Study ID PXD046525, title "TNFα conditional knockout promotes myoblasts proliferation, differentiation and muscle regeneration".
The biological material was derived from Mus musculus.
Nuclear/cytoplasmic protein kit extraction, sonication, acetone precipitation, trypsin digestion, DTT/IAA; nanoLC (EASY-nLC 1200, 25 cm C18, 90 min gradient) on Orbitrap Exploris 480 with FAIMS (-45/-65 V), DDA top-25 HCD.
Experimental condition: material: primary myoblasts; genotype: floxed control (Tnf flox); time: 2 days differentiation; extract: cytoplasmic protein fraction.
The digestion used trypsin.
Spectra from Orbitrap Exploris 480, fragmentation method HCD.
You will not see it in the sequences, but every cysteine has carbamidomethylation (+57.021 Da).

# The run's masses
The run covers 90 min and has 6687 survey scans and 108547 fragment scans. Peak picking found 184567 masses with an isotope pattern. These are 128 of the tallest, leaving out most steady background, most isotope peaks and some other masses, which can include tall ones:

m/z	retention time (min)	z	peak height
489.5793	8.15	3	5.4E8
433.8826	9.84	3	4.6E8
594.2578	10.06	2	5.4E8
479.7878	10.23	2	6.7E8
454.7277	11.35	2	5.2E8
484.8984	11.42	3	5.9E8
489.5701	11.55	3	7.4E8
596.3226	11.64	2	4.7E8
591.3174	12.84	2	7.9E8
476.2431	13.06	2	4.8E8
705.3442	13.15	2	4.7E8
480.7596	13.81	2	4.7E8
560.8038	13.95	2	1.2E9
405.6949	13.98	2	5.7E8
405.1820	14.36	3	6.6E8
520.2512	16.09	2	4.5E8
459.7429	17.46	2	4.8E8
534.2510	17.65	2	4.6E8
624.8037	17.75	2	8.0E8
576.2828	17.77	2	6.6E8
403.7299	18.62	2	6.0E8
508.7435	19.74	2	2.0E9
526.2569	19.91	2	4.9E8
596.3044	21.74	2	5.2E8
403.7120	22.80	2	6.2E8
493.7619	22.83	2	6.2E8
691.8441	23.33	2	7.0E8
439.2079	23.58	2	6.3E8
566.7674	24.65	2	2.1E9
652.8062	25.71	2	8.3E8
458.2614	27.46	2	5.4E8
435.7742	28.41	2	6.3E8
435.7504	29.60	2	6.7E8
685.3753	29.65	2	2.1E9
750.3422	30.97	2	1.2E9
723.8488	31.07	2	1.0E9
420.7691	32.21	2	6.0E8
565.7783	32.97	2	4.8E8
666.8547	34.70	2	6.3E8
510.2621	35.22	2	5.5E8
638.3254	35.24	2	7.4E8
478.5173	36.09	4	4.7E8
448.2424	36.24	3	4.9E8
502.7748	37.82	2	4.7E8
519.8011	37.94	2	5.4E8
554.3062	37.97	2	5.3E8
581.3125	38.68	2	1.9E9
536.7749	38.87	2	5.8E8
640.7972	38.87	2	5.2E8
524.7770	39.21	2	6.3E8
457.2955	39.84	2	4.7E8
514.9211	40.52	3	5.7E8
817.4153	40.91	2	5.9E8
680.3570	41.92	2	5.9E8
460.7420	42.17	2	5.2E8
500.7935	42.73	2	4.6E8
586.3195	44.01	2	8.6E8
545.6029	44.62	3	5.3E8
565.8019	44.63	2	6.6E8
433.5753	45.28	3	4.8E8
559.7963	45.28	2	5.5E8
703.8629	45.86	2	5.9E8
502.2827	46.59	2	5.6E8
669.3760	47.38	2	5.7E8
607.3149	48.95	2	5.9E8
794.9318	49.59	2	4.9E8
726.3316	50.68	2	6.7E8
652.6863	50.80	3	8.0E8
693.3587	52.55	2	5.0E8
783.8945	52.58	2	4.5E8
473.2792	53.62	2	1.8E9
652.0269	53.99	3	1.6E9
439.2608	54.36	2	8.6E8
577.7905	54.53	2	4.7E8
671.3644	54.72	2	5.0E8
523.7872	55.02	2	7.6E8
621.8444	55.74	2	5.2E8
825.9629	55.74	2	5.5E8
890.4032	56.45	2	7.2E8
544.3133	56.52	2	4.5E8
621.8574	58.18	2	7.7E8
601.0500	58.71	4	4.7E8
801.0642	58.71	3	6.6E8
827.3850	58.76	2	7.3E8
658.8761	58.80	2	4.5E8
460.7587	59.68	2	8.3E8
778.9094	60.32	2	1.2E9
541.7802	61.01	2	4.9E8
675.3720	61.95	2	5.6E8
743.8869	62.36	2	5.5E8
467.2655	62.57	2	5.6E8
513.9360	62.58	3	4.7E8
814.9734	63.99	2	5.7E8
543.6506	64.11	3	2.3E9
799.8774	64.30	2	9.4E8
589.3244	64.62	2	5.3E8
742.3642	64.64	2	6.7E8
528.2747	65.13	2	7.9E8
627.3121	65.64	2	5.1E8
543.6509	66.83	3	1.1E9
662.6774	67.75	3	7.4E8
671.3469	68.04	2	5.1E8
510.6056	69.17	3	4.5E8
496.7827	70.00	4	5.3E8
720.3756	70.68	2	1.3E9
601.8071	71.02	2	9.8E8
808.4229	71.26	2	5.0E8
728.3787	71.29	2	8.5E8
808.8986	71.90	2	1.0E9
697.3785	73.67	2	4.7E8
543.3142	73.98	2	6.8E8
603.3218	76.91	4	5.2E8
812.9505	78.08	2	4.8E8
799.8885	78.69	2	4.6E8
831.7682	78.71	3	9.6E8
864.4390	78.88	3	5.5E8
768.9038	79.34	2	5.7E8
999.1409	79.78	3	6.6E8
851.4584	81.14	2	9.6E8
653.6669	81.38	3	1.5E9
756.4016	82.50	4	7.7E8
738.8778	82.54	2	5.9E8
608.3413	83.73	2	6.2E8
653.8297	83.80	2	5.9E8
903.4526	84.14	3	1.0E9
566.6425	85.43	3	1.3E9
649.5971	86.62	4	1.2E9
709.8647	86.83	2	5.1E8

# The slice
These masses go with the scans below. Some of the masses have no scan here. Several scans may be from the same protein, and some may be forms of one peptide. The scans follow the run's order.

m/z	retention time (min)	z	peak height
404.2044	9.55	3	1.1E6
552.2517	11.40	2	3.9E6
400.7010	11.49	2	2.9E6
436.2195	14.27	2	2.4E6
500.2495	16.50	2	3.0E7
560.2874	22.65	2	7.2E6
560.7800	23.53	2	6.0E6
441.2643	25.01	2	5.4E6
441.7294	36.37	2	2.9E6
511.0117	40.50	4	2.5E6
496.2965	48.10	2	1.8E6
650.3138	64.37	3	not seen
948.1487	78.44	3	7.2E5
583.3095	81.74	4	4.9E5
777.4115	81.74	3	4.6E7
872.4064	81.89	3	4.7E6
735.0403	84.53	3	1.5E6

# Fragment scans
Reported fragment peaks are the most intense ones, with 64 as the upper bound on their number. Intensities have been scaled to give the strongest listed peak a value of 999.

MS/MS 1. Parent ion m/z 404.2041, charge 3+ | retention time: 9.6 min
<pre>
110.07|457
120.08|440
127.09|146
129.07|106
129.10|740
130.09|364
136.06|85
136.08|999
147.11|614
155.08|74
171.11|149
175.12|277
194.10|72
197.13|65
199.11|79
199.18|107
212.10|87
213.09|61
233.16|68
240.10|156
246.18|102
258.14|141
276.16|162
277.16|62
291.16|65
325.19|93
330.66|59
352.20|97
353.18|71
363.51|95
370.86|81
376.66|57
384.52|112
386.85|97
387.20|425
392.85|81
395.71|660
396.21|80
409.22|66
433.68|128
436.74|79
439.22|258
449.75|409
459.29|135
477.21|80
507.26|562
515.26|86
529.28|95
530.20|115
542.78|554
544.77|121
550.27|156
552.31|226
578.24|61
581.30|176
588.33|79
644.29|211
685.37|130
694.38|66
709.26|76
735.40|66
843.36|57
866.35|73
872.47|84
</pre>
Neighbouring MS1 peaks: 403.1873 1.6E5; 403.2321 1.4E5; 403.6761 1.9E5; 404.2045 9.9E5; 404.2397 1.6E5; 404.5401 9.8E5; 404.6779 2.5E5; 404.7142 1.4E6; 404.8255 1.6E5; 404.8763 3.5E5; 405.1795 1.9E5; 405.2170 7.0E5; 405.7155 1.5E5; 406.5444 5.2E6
Plausible peptides:
#1 NSHHFENVVK (0.99)
Protein: Gamma-glutamyl hydrolase (Ggh, Q9Z0L8)
Annotated peaks:
147.11  y1
246.18  y2
459.29  y4
588.33  y5
735.40  y6
872.47  y7
436.74  y7++
376.66  b6++
866.35  b7
433.68  b7++
129.10  y1-H2O
130.09  y1-NH3
110.07  immonium H
120.08  immonium F

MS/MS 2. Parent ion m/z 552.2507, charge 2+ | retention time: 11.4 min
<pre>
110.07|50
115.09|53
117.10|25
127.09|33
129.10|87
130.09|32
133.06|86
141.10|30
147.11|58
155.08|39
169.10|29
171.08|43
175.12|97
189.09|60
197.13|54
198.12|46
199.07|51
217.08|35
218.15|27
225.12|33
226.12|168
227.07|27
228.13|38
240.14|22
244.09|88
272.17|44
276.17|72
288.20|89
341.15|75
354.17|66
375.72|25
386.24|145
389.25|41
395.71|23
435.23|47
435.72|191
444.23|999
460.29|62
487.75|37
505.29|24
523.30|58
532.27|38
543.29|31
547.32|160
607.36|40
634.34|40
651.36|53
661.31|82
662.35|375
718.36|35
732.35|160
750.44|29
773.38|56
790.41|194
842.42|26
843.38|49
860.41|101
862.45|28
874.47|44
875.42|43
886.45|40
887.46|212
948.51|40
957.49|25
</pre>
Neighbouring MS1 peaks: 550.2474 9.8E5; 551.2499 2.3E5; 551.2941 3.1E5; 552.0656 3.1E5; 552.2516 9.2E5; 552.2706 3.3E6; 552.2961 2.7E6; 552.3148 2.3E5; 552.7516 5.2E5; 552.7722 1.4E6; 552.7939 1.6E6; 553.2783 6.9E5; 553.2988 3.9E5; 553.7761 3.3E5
Plausible peptides:
#1 DQQAEEDLR (0.90)
Protein: Calponin-3 (Cnn3, Q9DAW9)
Annotated peaks:
175.12  y1
288.20  y2
532.27  y4
661.31  y5
732.35  y6
860.41  y7
244.09  b2
843.38  y7-NH3
227.07  b2-NH3

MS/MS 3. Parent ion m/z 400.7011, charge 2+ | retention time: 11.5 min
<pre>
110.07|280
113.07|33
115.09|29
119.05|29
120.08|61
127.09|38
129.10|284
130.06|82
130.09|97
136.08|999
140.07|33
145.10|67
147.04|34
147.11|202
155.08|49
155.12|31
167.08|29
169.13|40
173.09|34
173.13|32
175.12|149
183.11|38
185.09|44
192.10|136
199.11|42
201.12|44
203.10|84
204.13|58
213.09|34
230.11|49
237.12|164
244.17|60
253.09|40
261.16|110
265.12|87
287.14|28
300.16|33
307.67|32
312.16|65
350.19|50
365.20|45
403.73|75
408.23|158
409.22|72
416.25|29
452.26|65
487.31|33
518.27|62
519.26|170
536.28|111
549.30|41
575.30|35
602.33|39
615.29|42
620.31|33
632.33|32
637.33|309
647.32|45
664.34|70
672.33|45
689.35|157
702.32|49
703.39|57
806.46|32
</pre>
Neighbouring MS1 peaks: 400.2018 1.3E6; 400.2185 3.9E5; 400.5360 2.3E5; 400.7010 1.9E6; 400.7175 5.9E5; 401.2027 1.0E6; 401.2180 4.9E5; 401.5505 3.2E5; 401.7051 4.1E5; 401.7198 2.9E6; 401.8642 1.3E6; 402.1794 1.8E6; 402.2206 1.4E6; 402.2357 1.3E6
Plausible peptides:
#1 YTQFGGK (0.99)
Protein: Proteasome subunit alpha type-4 (Psma4, Q9R1P0)
Annotated peaks:
147.11  y1
204.13  y2
261.16  y3
408.23  y4
536.28  y5
637.33  y6
265.12  b2
129.10  y1-H2O
130.09  y1-NH3
519.26  y5-NH3
620.31  y6-NH3
237.12  a2
230.11  int(TQ)
120.08  immonium F
136.08  immonium Y

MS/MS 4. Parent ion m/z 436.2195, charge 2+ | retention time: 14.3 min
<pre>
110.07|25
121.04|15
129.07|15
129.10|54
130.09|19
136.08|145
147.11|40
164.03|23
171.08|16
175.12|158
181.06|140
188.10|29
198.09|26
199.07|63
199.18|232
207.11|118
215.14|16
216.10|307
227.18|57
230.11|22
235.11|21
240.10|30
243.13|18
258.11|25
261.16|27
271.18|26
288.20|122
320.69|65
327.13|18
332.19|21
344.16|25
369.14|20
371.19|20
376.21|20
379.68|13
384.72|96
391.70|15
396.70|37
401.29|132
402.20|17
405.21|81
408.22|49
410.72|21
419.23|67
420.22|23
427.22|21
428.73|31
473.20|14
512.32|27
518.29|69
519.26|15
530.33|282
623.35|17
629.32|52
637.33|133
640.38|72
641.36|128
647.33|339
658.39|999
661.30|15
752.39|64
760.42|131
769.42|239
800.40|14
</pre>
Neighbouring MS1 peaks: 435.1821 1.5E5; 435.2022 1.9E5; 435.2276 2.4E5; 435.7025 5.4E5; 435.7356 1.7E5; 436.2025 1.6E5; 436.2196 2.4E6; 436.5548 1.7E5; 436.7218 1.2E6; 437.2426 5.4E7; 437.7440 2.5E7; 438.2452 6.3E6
Relative to scan 3, the neutral mass is about 71.04 Da heavier. The peaks in common include scan 3's y1, y3, y4 and y6.
Plausible peptides:
#1 AYTQFGGK (0.80)
#2 other (0.20)
Protein: Proteasome subunit alpha type-4 (Psma4, Q9R1P0), if the peptide is right
Annotated peaks:
147.11  y1
261.16  y3
408.22  y4
637.33  y6
800.40  y7
235.11  b2
129.10  y1-H2O
130.09  y1-NH3
519.26  y5-NH3
391.70  y7-H2O++
207.11  a2
427.22  precursor-H2O++
136.08  immonium Y

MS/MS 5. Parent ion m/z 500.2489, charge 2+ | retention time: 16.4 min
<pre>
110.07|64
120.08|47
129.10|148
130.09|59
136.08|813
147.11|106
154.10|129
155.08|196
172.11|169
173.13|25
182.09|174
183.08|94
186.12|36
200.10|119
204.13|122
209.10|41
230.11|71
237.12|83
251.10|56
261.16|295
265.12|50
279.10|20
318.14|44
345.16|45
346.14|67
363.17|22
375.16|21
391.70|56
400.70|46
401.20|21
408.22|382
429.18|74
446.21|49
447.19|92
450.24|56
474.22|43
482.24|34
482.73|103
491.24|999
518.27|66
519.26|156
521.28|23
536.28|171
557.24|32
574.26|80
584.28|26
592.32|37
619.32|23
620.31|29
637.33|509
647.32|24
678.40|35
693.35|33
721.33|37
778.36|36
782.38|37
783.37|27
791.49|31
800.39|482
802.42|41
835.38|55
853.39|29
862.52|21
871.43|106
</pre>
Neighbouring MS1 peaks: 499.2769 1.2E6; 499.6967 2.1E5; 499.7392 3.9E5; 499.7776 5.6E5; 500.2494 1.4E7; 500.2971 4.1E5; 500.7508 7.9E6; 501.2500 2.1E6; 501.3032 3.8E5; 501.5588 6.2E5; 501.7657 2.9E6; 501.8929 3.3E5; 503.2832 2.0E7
Against scan 3, this peptide measures about 199.10 Da heavier. Shared peaks include scan 3's y1, y2, y3, y4, y5 and y6.
Plausible peptides:
#1 QAYTQFGGK (0.99)
Protein: Proteasome subunit alpha type-4 (Psma4, Q9R1P0)
Annotated peaks:
147.11  y1
204.13  y2
261.16  y3
408.22  y4
536.28  y5
637.33  y6
800.39  y7
400.70  y7++
871.43  y8
200.10  b2
363.17  b3
853.39  b8
129.10  y1-H2O
130.09  y1-NH3
186.12  y2-H2O
519.26  y5-NH3
619.32  y6-H2O
620.31  y6-NH3
782.38  y7-H2O
783.37  y7-NH3
391.70  y7-H2O++
182.09  b2-H2O
183.08  b2-NH3
345.16  b3-H2O
346.14  b3-NH3
446.21  b4-H2O
447.19  b4-NH3
574.26  b5-H2O
721.33  b6-H2O
778.36  b7-H2O
835.38  b8-H2O
172.11  a2
491.24  precursor-H2O++
230.11  int(TQ)
237.12  int(YT-CO)
265.12  int(YT)
120.08  immonium F
136.08  immonium Y

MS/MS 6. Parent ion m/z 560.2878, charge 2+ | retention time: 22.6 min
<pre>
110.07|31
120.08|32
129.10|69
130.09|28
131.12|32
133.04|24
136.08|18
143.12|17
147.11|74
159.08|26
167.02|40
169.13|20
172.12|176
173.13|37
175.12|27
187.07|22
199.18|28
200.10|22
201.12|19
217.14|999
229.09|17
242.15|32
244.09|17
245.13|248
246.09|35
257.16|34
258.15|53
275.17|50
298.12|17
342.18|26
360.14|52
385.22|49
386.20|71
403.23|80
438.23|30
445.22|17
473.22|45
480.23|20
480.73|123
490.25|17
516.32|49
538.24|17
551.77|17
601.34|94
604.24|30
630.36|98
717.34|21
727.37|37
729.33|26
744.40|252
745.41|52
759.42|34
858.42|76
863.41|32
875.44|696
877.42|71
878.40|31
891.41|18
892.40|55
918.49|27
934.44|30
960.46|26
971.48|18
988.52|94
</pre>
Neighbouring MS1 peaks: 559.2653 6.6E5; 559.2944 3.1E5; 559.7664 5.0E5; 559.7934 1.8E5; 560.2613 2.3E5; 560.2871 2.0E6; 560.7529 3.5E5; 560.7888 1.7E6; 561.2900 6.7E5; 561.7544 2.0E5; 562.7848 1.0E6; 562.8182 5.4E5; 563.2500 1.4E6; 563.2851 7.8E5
Plausible peptides:
#1 MIMNNIQQK (0.99)
Protein: SEC24 homolog D, COPII coat complex component (Sec24d, Q6NXL1)
Annotated peaks:
147.11  y1
275.17  y2
403.23  y3
516.32  y4
630.36  y5
744.40  y6
875.44  y7
438.23  y7++
988.52  y8
245.13  b2
717.34  b6
129.10  y1-H2O
130.09  y1-NH3
257.16  y2-H2O
258.15  y2-NH3
385.22  y3-H2O
386.20  y3-NH3
727.37  y6-NH3
858.42  y7-NH3
217.14  a2
229.09  int(NN)
242.15  int(IQ)
246.09  int(MN)
342.18  int(NNI)
360.14  int(MNN)
473.22  int(IMNN)

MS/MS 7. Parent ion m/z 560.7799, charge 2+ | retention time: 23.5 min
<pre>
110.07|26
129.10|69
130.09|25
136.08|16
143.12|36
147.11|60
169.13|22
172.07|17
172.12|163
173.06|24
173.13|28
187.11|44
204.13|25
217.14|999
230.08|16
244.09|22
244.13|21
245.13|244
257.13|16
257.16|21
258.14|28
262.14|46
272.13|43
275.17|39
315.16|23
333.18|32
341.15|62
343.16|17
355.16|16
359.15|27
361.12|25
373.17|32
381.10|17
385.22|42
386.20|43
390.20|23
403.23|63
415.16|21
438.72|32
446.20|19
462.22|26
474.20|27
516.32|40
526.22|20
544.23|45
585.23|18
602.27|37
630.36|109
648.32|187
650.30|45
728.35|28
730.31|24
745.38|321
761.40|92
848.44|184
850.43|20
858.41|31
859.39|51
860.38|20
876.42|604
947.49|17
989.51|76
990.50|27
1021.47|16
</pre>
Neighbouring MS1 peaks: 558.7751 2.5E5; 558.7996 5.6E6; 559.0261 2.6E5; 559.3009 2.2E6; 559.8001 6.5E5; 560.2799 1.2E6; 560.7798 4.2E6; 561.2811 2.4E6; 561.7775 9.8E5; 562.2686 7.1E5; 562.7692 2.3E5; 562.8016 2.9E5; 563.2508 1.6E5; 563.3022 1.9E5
Compared with scan 6, the neutral mass is about 0.98 Da heavier. The peaks in common include that scan's b2, y1, y2, y3, y4 and y5. Shifted by that mass, divided by the ion's charge: that scan's y6 to 745.38, y7 to 876.42, y7++ to 438.72, y8 to 989.51.
Plausible peptides:
#1 MIMN[Deamidated]NIQQK (0.95)
Protein: SEC24 homolog D, COPII coat complex component (Sec24d, Q6NXL1)
Annotated peaks:
147.11  y1
275.17  y2
403.23  y3
516.32  y4
630.36  y5
745.38  y6
876.42  y7
438.72  y7++
989.51  y8
245.13  b2
129.10  y1-H2O
130.09  y1-NH3
257.16  y2-H2O
258.14  y2-NH3
385.22  y3-H2O
386.20  y3-NH3
728.35  y6-NH3
859.39  y7-NH3
217.14  a2
230.08  int(N[Deamidated]N)
257.13  int(QQ)
343.16  int(N[Deamidated]NI)
361.12  int(MN[Deamidated]N)
474.20  int(IMN[Deamidated]N)

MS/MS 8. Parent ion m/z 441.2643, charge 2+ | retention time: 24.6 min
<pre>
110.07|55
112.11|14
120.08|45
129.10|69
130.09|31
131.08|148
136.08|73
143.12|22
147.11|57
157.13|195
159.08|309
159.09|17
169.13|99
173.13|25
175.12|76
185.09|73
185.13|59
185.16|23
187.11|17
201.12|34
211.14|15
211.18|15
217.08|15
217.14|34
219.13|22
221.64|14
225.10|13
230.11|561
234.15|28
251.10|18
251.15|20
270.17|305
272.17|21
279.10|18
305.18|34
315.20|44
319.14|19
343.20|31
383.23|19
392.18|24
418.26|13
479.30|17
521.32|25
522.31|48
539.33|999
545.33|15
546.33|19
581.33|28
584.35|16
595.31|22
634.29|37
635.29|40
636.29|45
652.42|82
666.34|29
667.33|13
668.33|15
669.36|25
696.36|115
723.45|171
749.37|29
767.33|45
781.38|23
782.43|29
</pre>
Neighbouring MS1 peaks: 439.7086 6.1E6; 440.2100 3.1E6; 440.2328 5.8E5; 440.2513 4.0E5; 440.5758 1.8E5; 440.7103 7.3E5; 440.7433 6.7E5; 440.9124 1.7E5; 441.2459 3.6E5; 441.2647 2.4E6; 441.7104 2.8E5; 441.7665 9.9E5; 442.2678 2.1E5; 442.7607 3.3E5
Plausible peptides:
#1 SAALPPAVR (0.98)
Protein: SEC24 homolog D, COPII coat complex component (Sec24d, Q6NXL1)
Annotated peaks:
175.12  y1
221.64  y4++
539.33  y5
270.17  y5++
652.42  y6
723.45  y7
159.08  b2
230.11  b3
343.20  b4
522.31  y5-NH3
131.08  a2
315.20  a4
157.13  int(AL-CO)
185.13  int(AL)
211.14  int(LP)

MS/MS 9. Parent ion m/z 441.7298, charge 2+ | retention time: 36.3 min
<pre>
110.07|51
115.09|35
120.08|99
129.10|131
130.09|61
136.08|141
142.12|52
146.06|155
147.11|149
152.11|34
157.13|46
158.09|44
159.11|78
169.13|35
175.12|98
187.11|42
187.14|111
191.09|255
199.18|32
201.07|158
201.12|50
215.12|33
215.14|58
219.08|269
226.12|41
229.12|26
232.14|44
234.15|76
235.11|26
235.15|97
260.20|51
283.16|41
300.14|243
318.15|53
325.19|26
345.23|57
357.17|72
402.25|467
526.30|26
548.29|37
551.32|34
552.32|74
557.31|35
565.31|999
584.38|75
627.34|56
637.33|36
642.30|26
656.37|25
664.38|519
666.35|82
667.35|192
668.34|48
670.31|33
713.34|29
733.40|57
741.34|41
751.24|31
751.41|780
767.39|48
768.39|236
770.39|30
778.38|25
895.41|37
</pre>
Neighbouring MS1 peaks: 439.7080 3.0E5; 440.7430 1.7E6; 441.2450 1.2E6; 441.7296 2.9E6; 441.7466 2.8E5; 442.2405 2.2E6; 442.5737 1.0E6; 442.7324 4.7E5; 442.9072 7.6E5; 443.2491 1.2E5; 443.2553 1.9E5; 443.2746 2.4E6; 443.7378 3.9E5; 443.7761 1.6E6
Plausible peptides:
#1 MSVYGLGR (0.99)
Protein: Calponin-3 (Cnn3, Q9DAW9)
Annotated peaks:
175.12  y1
232.14  y2
345.23  y3
402.25  y4
565.31  y5
283.16  y5++
664.38  y6
751.41  y7
219.08  b2
318.15  b3
158.09  y1-NH3
215.12  y2-NH3
548.29  y5-NH3
733.40  y7-H2O
201.07  b2-H2O
300.14  b3-H2O
191.09  a2
159.11  int(SV-CO)
187.11  int(SV)
136.08  immonium Y

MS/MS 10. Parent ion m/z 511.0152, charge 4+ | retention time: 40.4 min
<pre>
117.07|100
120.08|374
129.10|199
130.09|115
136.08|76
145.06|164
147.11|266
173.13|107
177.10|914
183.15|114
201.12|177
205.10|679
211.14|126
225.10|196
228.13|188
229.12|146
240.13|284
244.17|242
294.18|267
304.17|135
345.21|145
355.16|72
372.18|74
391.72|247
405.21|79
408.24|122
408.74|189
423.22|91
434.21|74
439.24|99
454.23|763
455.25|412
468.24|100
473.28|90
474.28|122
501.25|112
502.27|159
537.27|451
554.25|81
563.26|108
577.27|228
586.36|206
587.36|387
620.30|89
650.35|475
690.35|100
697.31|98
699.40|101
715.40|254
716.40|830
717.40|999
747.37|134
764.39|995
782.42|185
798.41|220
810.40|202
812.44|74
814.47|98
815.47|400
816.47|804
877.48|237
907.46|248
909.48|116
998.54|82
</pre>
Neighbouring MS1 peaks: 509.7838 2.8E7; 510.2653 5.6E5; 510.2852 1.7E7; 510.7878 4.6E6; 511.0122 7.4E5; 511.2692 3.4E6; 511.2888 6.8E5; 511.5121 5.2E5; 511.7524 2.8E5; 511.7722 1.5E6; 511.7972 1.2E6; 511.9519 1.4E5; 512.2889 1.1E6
Plausible peptides:
#1 KHCASPSAASQLILPDSMK (0.60)
#2 other (0.40)
Protein: SEC24 homolog D, COPII coat complex component (Sec24d, Q6NXL1), if the peptide is right
Annotated peaks:
147.11  y1
577.27  y5
690.35  y6
563.26  b11++
129.10  y1-H2O
130.09  y1-NH3
764.39  y15-NH3++
554.25  b11-H2O++
Probable second peptide in the scan: GFVEIQTPK, charge 2, m/z 509.78; its peaks: b2 205.10, y2 244.17, b3 304.17, y3 345.21, y5 586.36, y6 715.40, y7 814.47

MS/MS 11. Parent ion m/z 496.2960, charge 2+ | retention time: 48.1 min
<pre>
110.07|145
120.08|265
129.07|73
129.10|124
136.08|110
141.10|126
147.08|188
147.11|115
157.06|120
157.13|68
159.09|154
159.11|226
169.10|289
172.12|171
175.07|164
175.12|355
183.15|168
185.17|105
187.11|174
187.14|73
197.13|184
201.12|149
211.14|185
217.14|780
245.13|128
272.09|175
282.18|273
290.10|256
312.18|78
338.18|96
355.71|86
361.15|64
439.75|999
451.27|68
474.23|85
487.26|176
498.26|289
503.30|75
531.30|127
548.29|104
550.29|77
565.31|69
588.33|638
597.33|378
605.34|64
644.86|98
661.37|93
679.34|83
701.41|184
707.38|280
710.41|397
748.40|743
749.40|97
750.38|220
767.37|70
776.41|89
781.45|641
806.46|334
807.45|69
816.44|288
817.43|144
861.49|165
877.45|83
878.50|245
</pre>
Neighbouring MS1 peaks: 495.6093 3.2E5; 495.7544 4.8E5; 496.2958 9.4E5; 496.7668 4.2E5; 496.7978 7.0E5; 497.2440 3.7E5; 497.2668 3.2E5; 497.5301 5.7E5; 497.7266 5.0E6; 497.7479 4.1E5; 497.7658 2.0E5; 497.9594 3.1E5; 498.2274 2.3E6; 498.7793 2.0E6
Plausible peptides:
#1 LPALVWHR (0.99)
Protein: DENN domain-containing protein 10 (Dennd10, Q9D8N2)
Annotated peaks:
175.12  y1
312.18  y2
498.26  y3
597.33  y4
710.41  y5
355.71  y5++
781.45  y6
878.50  y7
439.75  y7++
211.14  b2
282.18  b3
183.15  a2
110.07  immonium H
159.09  immonium W

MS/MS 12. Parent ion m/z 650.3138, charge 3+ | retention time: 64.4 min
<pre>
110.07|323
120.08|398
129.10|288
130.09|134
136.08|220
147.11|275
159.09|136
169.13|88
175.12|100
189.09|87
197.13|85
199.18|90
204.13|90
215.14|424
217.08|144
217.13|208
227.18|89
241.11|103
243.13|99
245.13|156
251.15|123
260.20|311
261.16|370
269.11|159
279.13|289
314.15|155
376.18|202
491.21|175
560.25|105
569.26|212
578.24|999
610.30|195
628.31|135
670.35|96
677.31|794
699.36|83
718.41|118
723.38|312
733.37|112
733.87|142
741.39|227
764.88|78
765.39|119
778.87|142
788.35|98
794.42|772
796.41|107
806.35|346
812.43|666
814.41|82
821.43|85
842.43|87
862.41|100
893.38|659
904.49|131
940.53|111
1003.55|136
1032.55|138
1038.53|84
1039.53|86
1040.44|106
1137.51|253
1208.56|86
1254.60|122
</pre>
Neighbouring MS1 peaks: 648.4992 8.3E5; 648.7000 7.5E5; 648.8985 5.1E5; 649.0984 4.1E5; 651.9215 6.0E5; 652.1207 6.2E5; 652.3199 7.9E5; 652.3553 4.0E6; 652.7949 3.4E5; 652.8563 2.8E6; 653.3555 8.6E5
Plausible peptides:
#1 EIFTHLAPFSEVSDDGGK (0.99)
Protein: DENN domain-containing protein 10 (Dennd10, Q9D8N2)
Annotated peaks:
147.11  y1
204.13  y2
261.16  y3
376.18  y4
491.21  y5
578.24  y6
677.31  y7
806.35  y8
893.38  y9
1137.51  y11
569.26  y11++
243.13  b2
628.31  b5
741.39  b6
812.43  b7
129.10  y1-H2O
130.09  y1-NH3
788.35  y8-H2O
560.25  y11-H2O++
610.30  b5-H2O
723.38  b6-H2O
794.42  b7-H2O
1038.53  b9-H2O
215.14  a2
189.09  int(SE-CO)
217.08  int(SE)
217.13  int(PF-CO)
245.13  int(PF)
251.15  int(HL)
110.07  immonium H
120.08  immonium F
1039.53  b9-H2O M+1

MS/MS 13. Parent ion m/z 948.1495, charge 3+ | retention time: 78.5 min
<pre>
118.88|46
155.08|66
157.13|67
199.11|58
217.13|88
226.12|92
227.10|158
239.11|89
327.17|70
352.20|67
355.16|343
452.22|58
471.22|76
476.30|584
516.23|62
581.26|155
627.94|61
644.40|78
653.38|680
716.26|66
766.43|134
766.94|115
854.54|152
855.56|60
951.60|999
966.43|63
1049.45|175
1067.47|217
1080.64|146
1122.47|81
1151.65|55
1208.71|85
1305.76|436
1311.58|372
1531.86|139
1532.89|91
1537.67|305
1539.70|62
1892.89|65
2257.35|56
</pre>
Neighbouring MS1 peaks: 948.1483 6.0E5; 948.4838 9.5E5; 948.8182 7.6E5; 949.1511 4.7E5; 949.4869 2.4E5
Plausible peptides:
#1 THLPDDEGTTPFPEPGAEPPLTVGLVR (0.90)
Protein: BLOC-2 complex member HPS6 (Hps6, Q8BLY7)
Annotated peaks:
644.40  y6
854.54  y8
951.60  y9
476.30  y9++
1080.64  y10
1208.71  y12
1305.76  y13
653.38  y13++
1531.86  y15
766.43  y15++
239.11  b2
352.20  b3
966.43  b9
1067.47  b10
1311.58  b12
1537.67  b14
1049.45  b10-H2O
155.08  int(PG)
199.11  int(TP)
226.12  int(PGA)
227.10  int(PE)
452.22  int(PEPGA)
471.22  int(PFPE)
581.26  int(PEPGAE)

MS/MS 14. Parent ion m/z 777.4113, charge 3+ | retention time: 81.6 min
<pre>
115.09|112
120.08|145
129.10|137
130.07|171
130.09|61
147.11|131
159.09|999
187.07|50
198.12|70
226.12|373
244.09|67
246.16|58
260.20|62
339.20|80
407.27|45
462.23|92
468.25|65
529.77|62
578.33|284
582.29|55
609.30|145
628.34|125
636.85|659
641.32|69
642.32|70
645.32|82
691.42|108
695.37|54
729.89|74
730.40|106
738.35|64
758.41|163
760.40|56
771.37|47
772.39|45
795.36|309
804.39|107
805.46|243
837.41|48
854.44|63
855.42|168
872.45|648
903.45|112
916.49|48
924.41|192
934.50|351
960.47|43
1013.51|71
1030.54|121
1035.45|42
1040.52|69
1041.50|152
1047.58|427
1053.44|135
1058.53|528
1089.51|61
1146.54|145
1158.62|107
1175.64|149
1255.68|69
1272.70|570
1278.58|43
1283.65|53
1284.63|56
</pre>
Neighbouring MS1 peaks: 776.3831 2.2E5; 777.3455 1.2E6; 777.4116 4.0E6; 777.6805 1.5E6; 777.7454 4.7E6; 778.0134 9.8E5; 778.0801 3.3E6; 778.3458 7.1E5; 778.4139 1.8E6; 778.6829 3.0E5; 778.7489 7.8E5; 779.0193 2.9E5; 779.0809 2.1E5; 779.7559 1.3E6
Plausible peptides:
#1 KVNESSLNWPQLENIGNFIK (0.99)
Protein: Calponin-3 (Cnn3, Q9DAW9)
Annotated peaks:
147.11  y1
260.20  y2
407.27  y3
578.33  y5
691.42  y6
805.46  y7
934.50  y8
1047.58  y9
1175.64  y10
1272.70  y11
636.85  y11++
729.89  y12++
645.32  b6
758.41  b7
872.45  b8
1058.53  b9
529.77  b9++
1283.65  b11
642.32  b11++
129.10  y1-H2O
130.09  y1-NH3
916.49  y8-H2O
1158.62  y10-NH3
1255.68  y11-NH3
628.34  y11-NH3++
854.44  b8-H2O
855.42  b8-NH3
1040.52  b9-H2O
1041.50  b9-NH3
198.12  int(PQ-CO)
226.12  int(PQ)
244.09  int(NE)
339.20  int(PQL)
468.25  int(PQLE)
695.37  int(PQLENI)
120.08  immonium F
159.09  immonium W
Probable second peptide in the scan: AFVHWYVGEGMEEGEFSEAR, charge 3, m/z 777.34; its peaks: y2 246.16, y4 462.23, y5 609.30, b5 641.32, y7 795.36, b6 804.39, b7 903.45, y8 924.41, b8 960.47, y9 1053.44, b9 1089.51, b10 1146.54

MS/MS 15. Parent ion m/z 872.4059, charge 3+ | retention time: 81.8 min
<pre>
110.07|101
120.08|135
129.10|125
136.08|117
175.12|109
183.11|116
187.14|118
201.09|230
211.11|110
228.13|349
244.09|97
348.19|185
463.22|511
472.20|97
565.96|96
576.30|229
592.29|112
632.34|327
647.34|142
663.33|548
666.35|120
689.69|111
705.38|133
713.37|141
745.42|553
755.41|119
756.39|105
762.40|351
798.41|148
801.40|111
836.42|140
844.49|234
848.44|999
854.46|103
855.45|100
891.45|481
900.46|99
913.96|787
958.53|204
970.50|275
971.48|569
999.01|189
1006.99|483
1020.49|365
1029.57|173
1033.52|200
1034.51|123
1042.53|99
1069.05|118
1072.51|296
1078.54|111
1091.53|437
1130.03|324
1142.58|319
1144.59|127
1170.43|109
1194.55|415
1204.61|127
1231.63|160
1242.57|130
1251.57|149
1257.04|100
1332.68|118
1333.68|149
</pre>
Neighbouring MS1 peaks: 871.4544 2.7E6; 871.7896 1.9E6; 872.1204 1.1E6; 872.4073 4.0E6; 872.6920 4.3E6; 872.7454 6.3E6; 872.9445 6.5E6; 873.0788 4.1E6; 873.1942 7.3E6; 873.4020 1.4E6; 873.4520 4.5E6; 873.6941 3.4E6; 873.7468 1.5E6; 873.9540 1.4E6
Plausible peptides: no reliable match

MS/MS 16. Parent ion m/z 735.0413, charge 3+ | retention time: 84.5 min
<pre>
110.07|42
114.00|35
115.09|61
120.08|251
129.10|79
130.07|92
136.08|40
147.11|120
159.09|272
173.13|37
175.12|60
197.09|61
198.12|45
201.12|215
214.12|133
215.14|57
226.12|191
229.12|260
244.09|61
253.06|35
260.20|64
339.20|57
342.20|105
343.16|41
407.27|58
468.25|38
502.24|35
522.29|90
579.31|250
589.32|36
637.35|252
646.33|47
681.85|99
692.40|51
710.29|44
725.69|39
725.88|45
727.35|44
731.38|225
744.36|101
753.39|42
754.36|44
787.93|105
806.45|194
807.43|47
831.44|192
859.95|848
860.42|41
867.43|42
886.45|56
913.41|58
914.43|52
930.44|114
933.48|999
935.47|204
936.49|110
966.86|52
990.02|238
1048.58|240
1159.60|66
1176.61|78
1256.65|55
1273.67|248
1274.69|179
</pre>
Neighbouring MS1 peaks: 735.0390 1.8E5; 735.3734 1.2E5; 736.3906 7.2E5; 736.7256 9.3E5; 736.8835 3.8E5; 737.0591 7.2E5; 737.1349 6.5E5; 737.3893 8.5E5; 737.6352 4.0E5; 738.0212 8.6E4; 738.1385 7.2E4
Against scan 14, this peptide measures about 127.11 Da lighter. Shared peaks include scan 14's y1, y2 and y3.
Plausible peptides:
#1 VNESSLNWPQLENIGN[Deamidated]FIK (0.99)
Protein: Calponin-3 (Cnn3, Q9DAW9)
Annotated peaks:
147.11  y1
260.20  y2
407.27  y3
522.29  y4
579.31  y5
692.40  y6
806.45  y7
935.47  y8
468.25  y8++
1048.58  y9
1176.61  y10
1273.67  y11
637.35  y11++
214.12  b2
343.16  b3
744.36  b7
930.44  b8
129.10  y1-H2O
1159.60  y10-NH3
1256.65  y11-NH3
197.09  b2-NH3
913.41  b8-NH3
339.20  int(PQL)
120.08  immonium F
159.09  immonium W

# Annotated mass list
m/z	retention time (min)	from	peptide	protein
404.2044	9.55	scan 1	NSHHFENVVK	Ggh
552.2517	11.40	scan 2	DQQAEEDLR	Cnn3
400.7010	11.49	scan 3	YTQFGGK	Psma4
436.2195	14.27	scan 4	AYTQFGGK (uncertain)	Psma4, if the peptide is right
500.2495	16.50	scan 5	QAYTQFGGK	Psma4
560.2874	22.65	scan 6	MIMNNIQQK	Sec24d
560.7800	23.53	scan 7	MIMN[Deamidated]NIQQK	Sec24d
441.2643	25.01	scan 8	SAALPPAVR	Sec24d
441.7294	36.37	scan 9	MSVYGLGR	Cnn3
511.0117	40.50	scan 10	KHCASPSAASQLILPDSMK (uncertain)	Sec24d, if the peptide is right
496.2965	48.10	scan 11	LPALVWHR	Dennd10
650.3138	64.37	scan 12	EIFTHLAPFSEVSDDGGK	Dennd10
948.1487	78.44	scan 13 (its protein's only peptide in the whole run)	THLPDDEGTTPFPEPGAEPPLTVGLVR	Hps6 (rests on one peptide)
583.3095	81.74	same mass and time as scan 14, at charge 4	KVNESSLNWPQLENIGNFIK	Cnn3
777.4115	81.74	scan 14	KVNESSLNWPQLENIGNFIK	Cnn3
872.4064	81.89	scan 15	unknown	-
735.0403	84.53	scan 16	VNESSLNWPQLENIGN[Deamidated]FIK	Cnn3

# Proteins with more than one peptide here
- Scans 2, 9, 14 and 16: 4 peptides of Calponin-3 (Cnn3, Q9DAW9). These scans cover residues 25-33, 72-91 and 258-265 of its 330 residues.
- Scans 3 and 5: 2 peptides of Proteasome subunit alpha type-4 (Psma4, Q9R1P0). These scans cover residues 119-127 of its 261 residues. Scan 4 may belong here too.
- Scans 6, 7 and 8: 2 peptides of SEC24 homolog D, COPII coat complex component (Sec24d, Q6NXL1). These scans cover residues 899-907 and 972-980 of its 1032 residues. Scan 10 may belong here too.
- Scans 11 and 12: 2 peptides of DENN domain-containing protein 10 (Dennd10, Q9D8N2). These scans cover residues 200-207 and 307-324 of its 357 residues.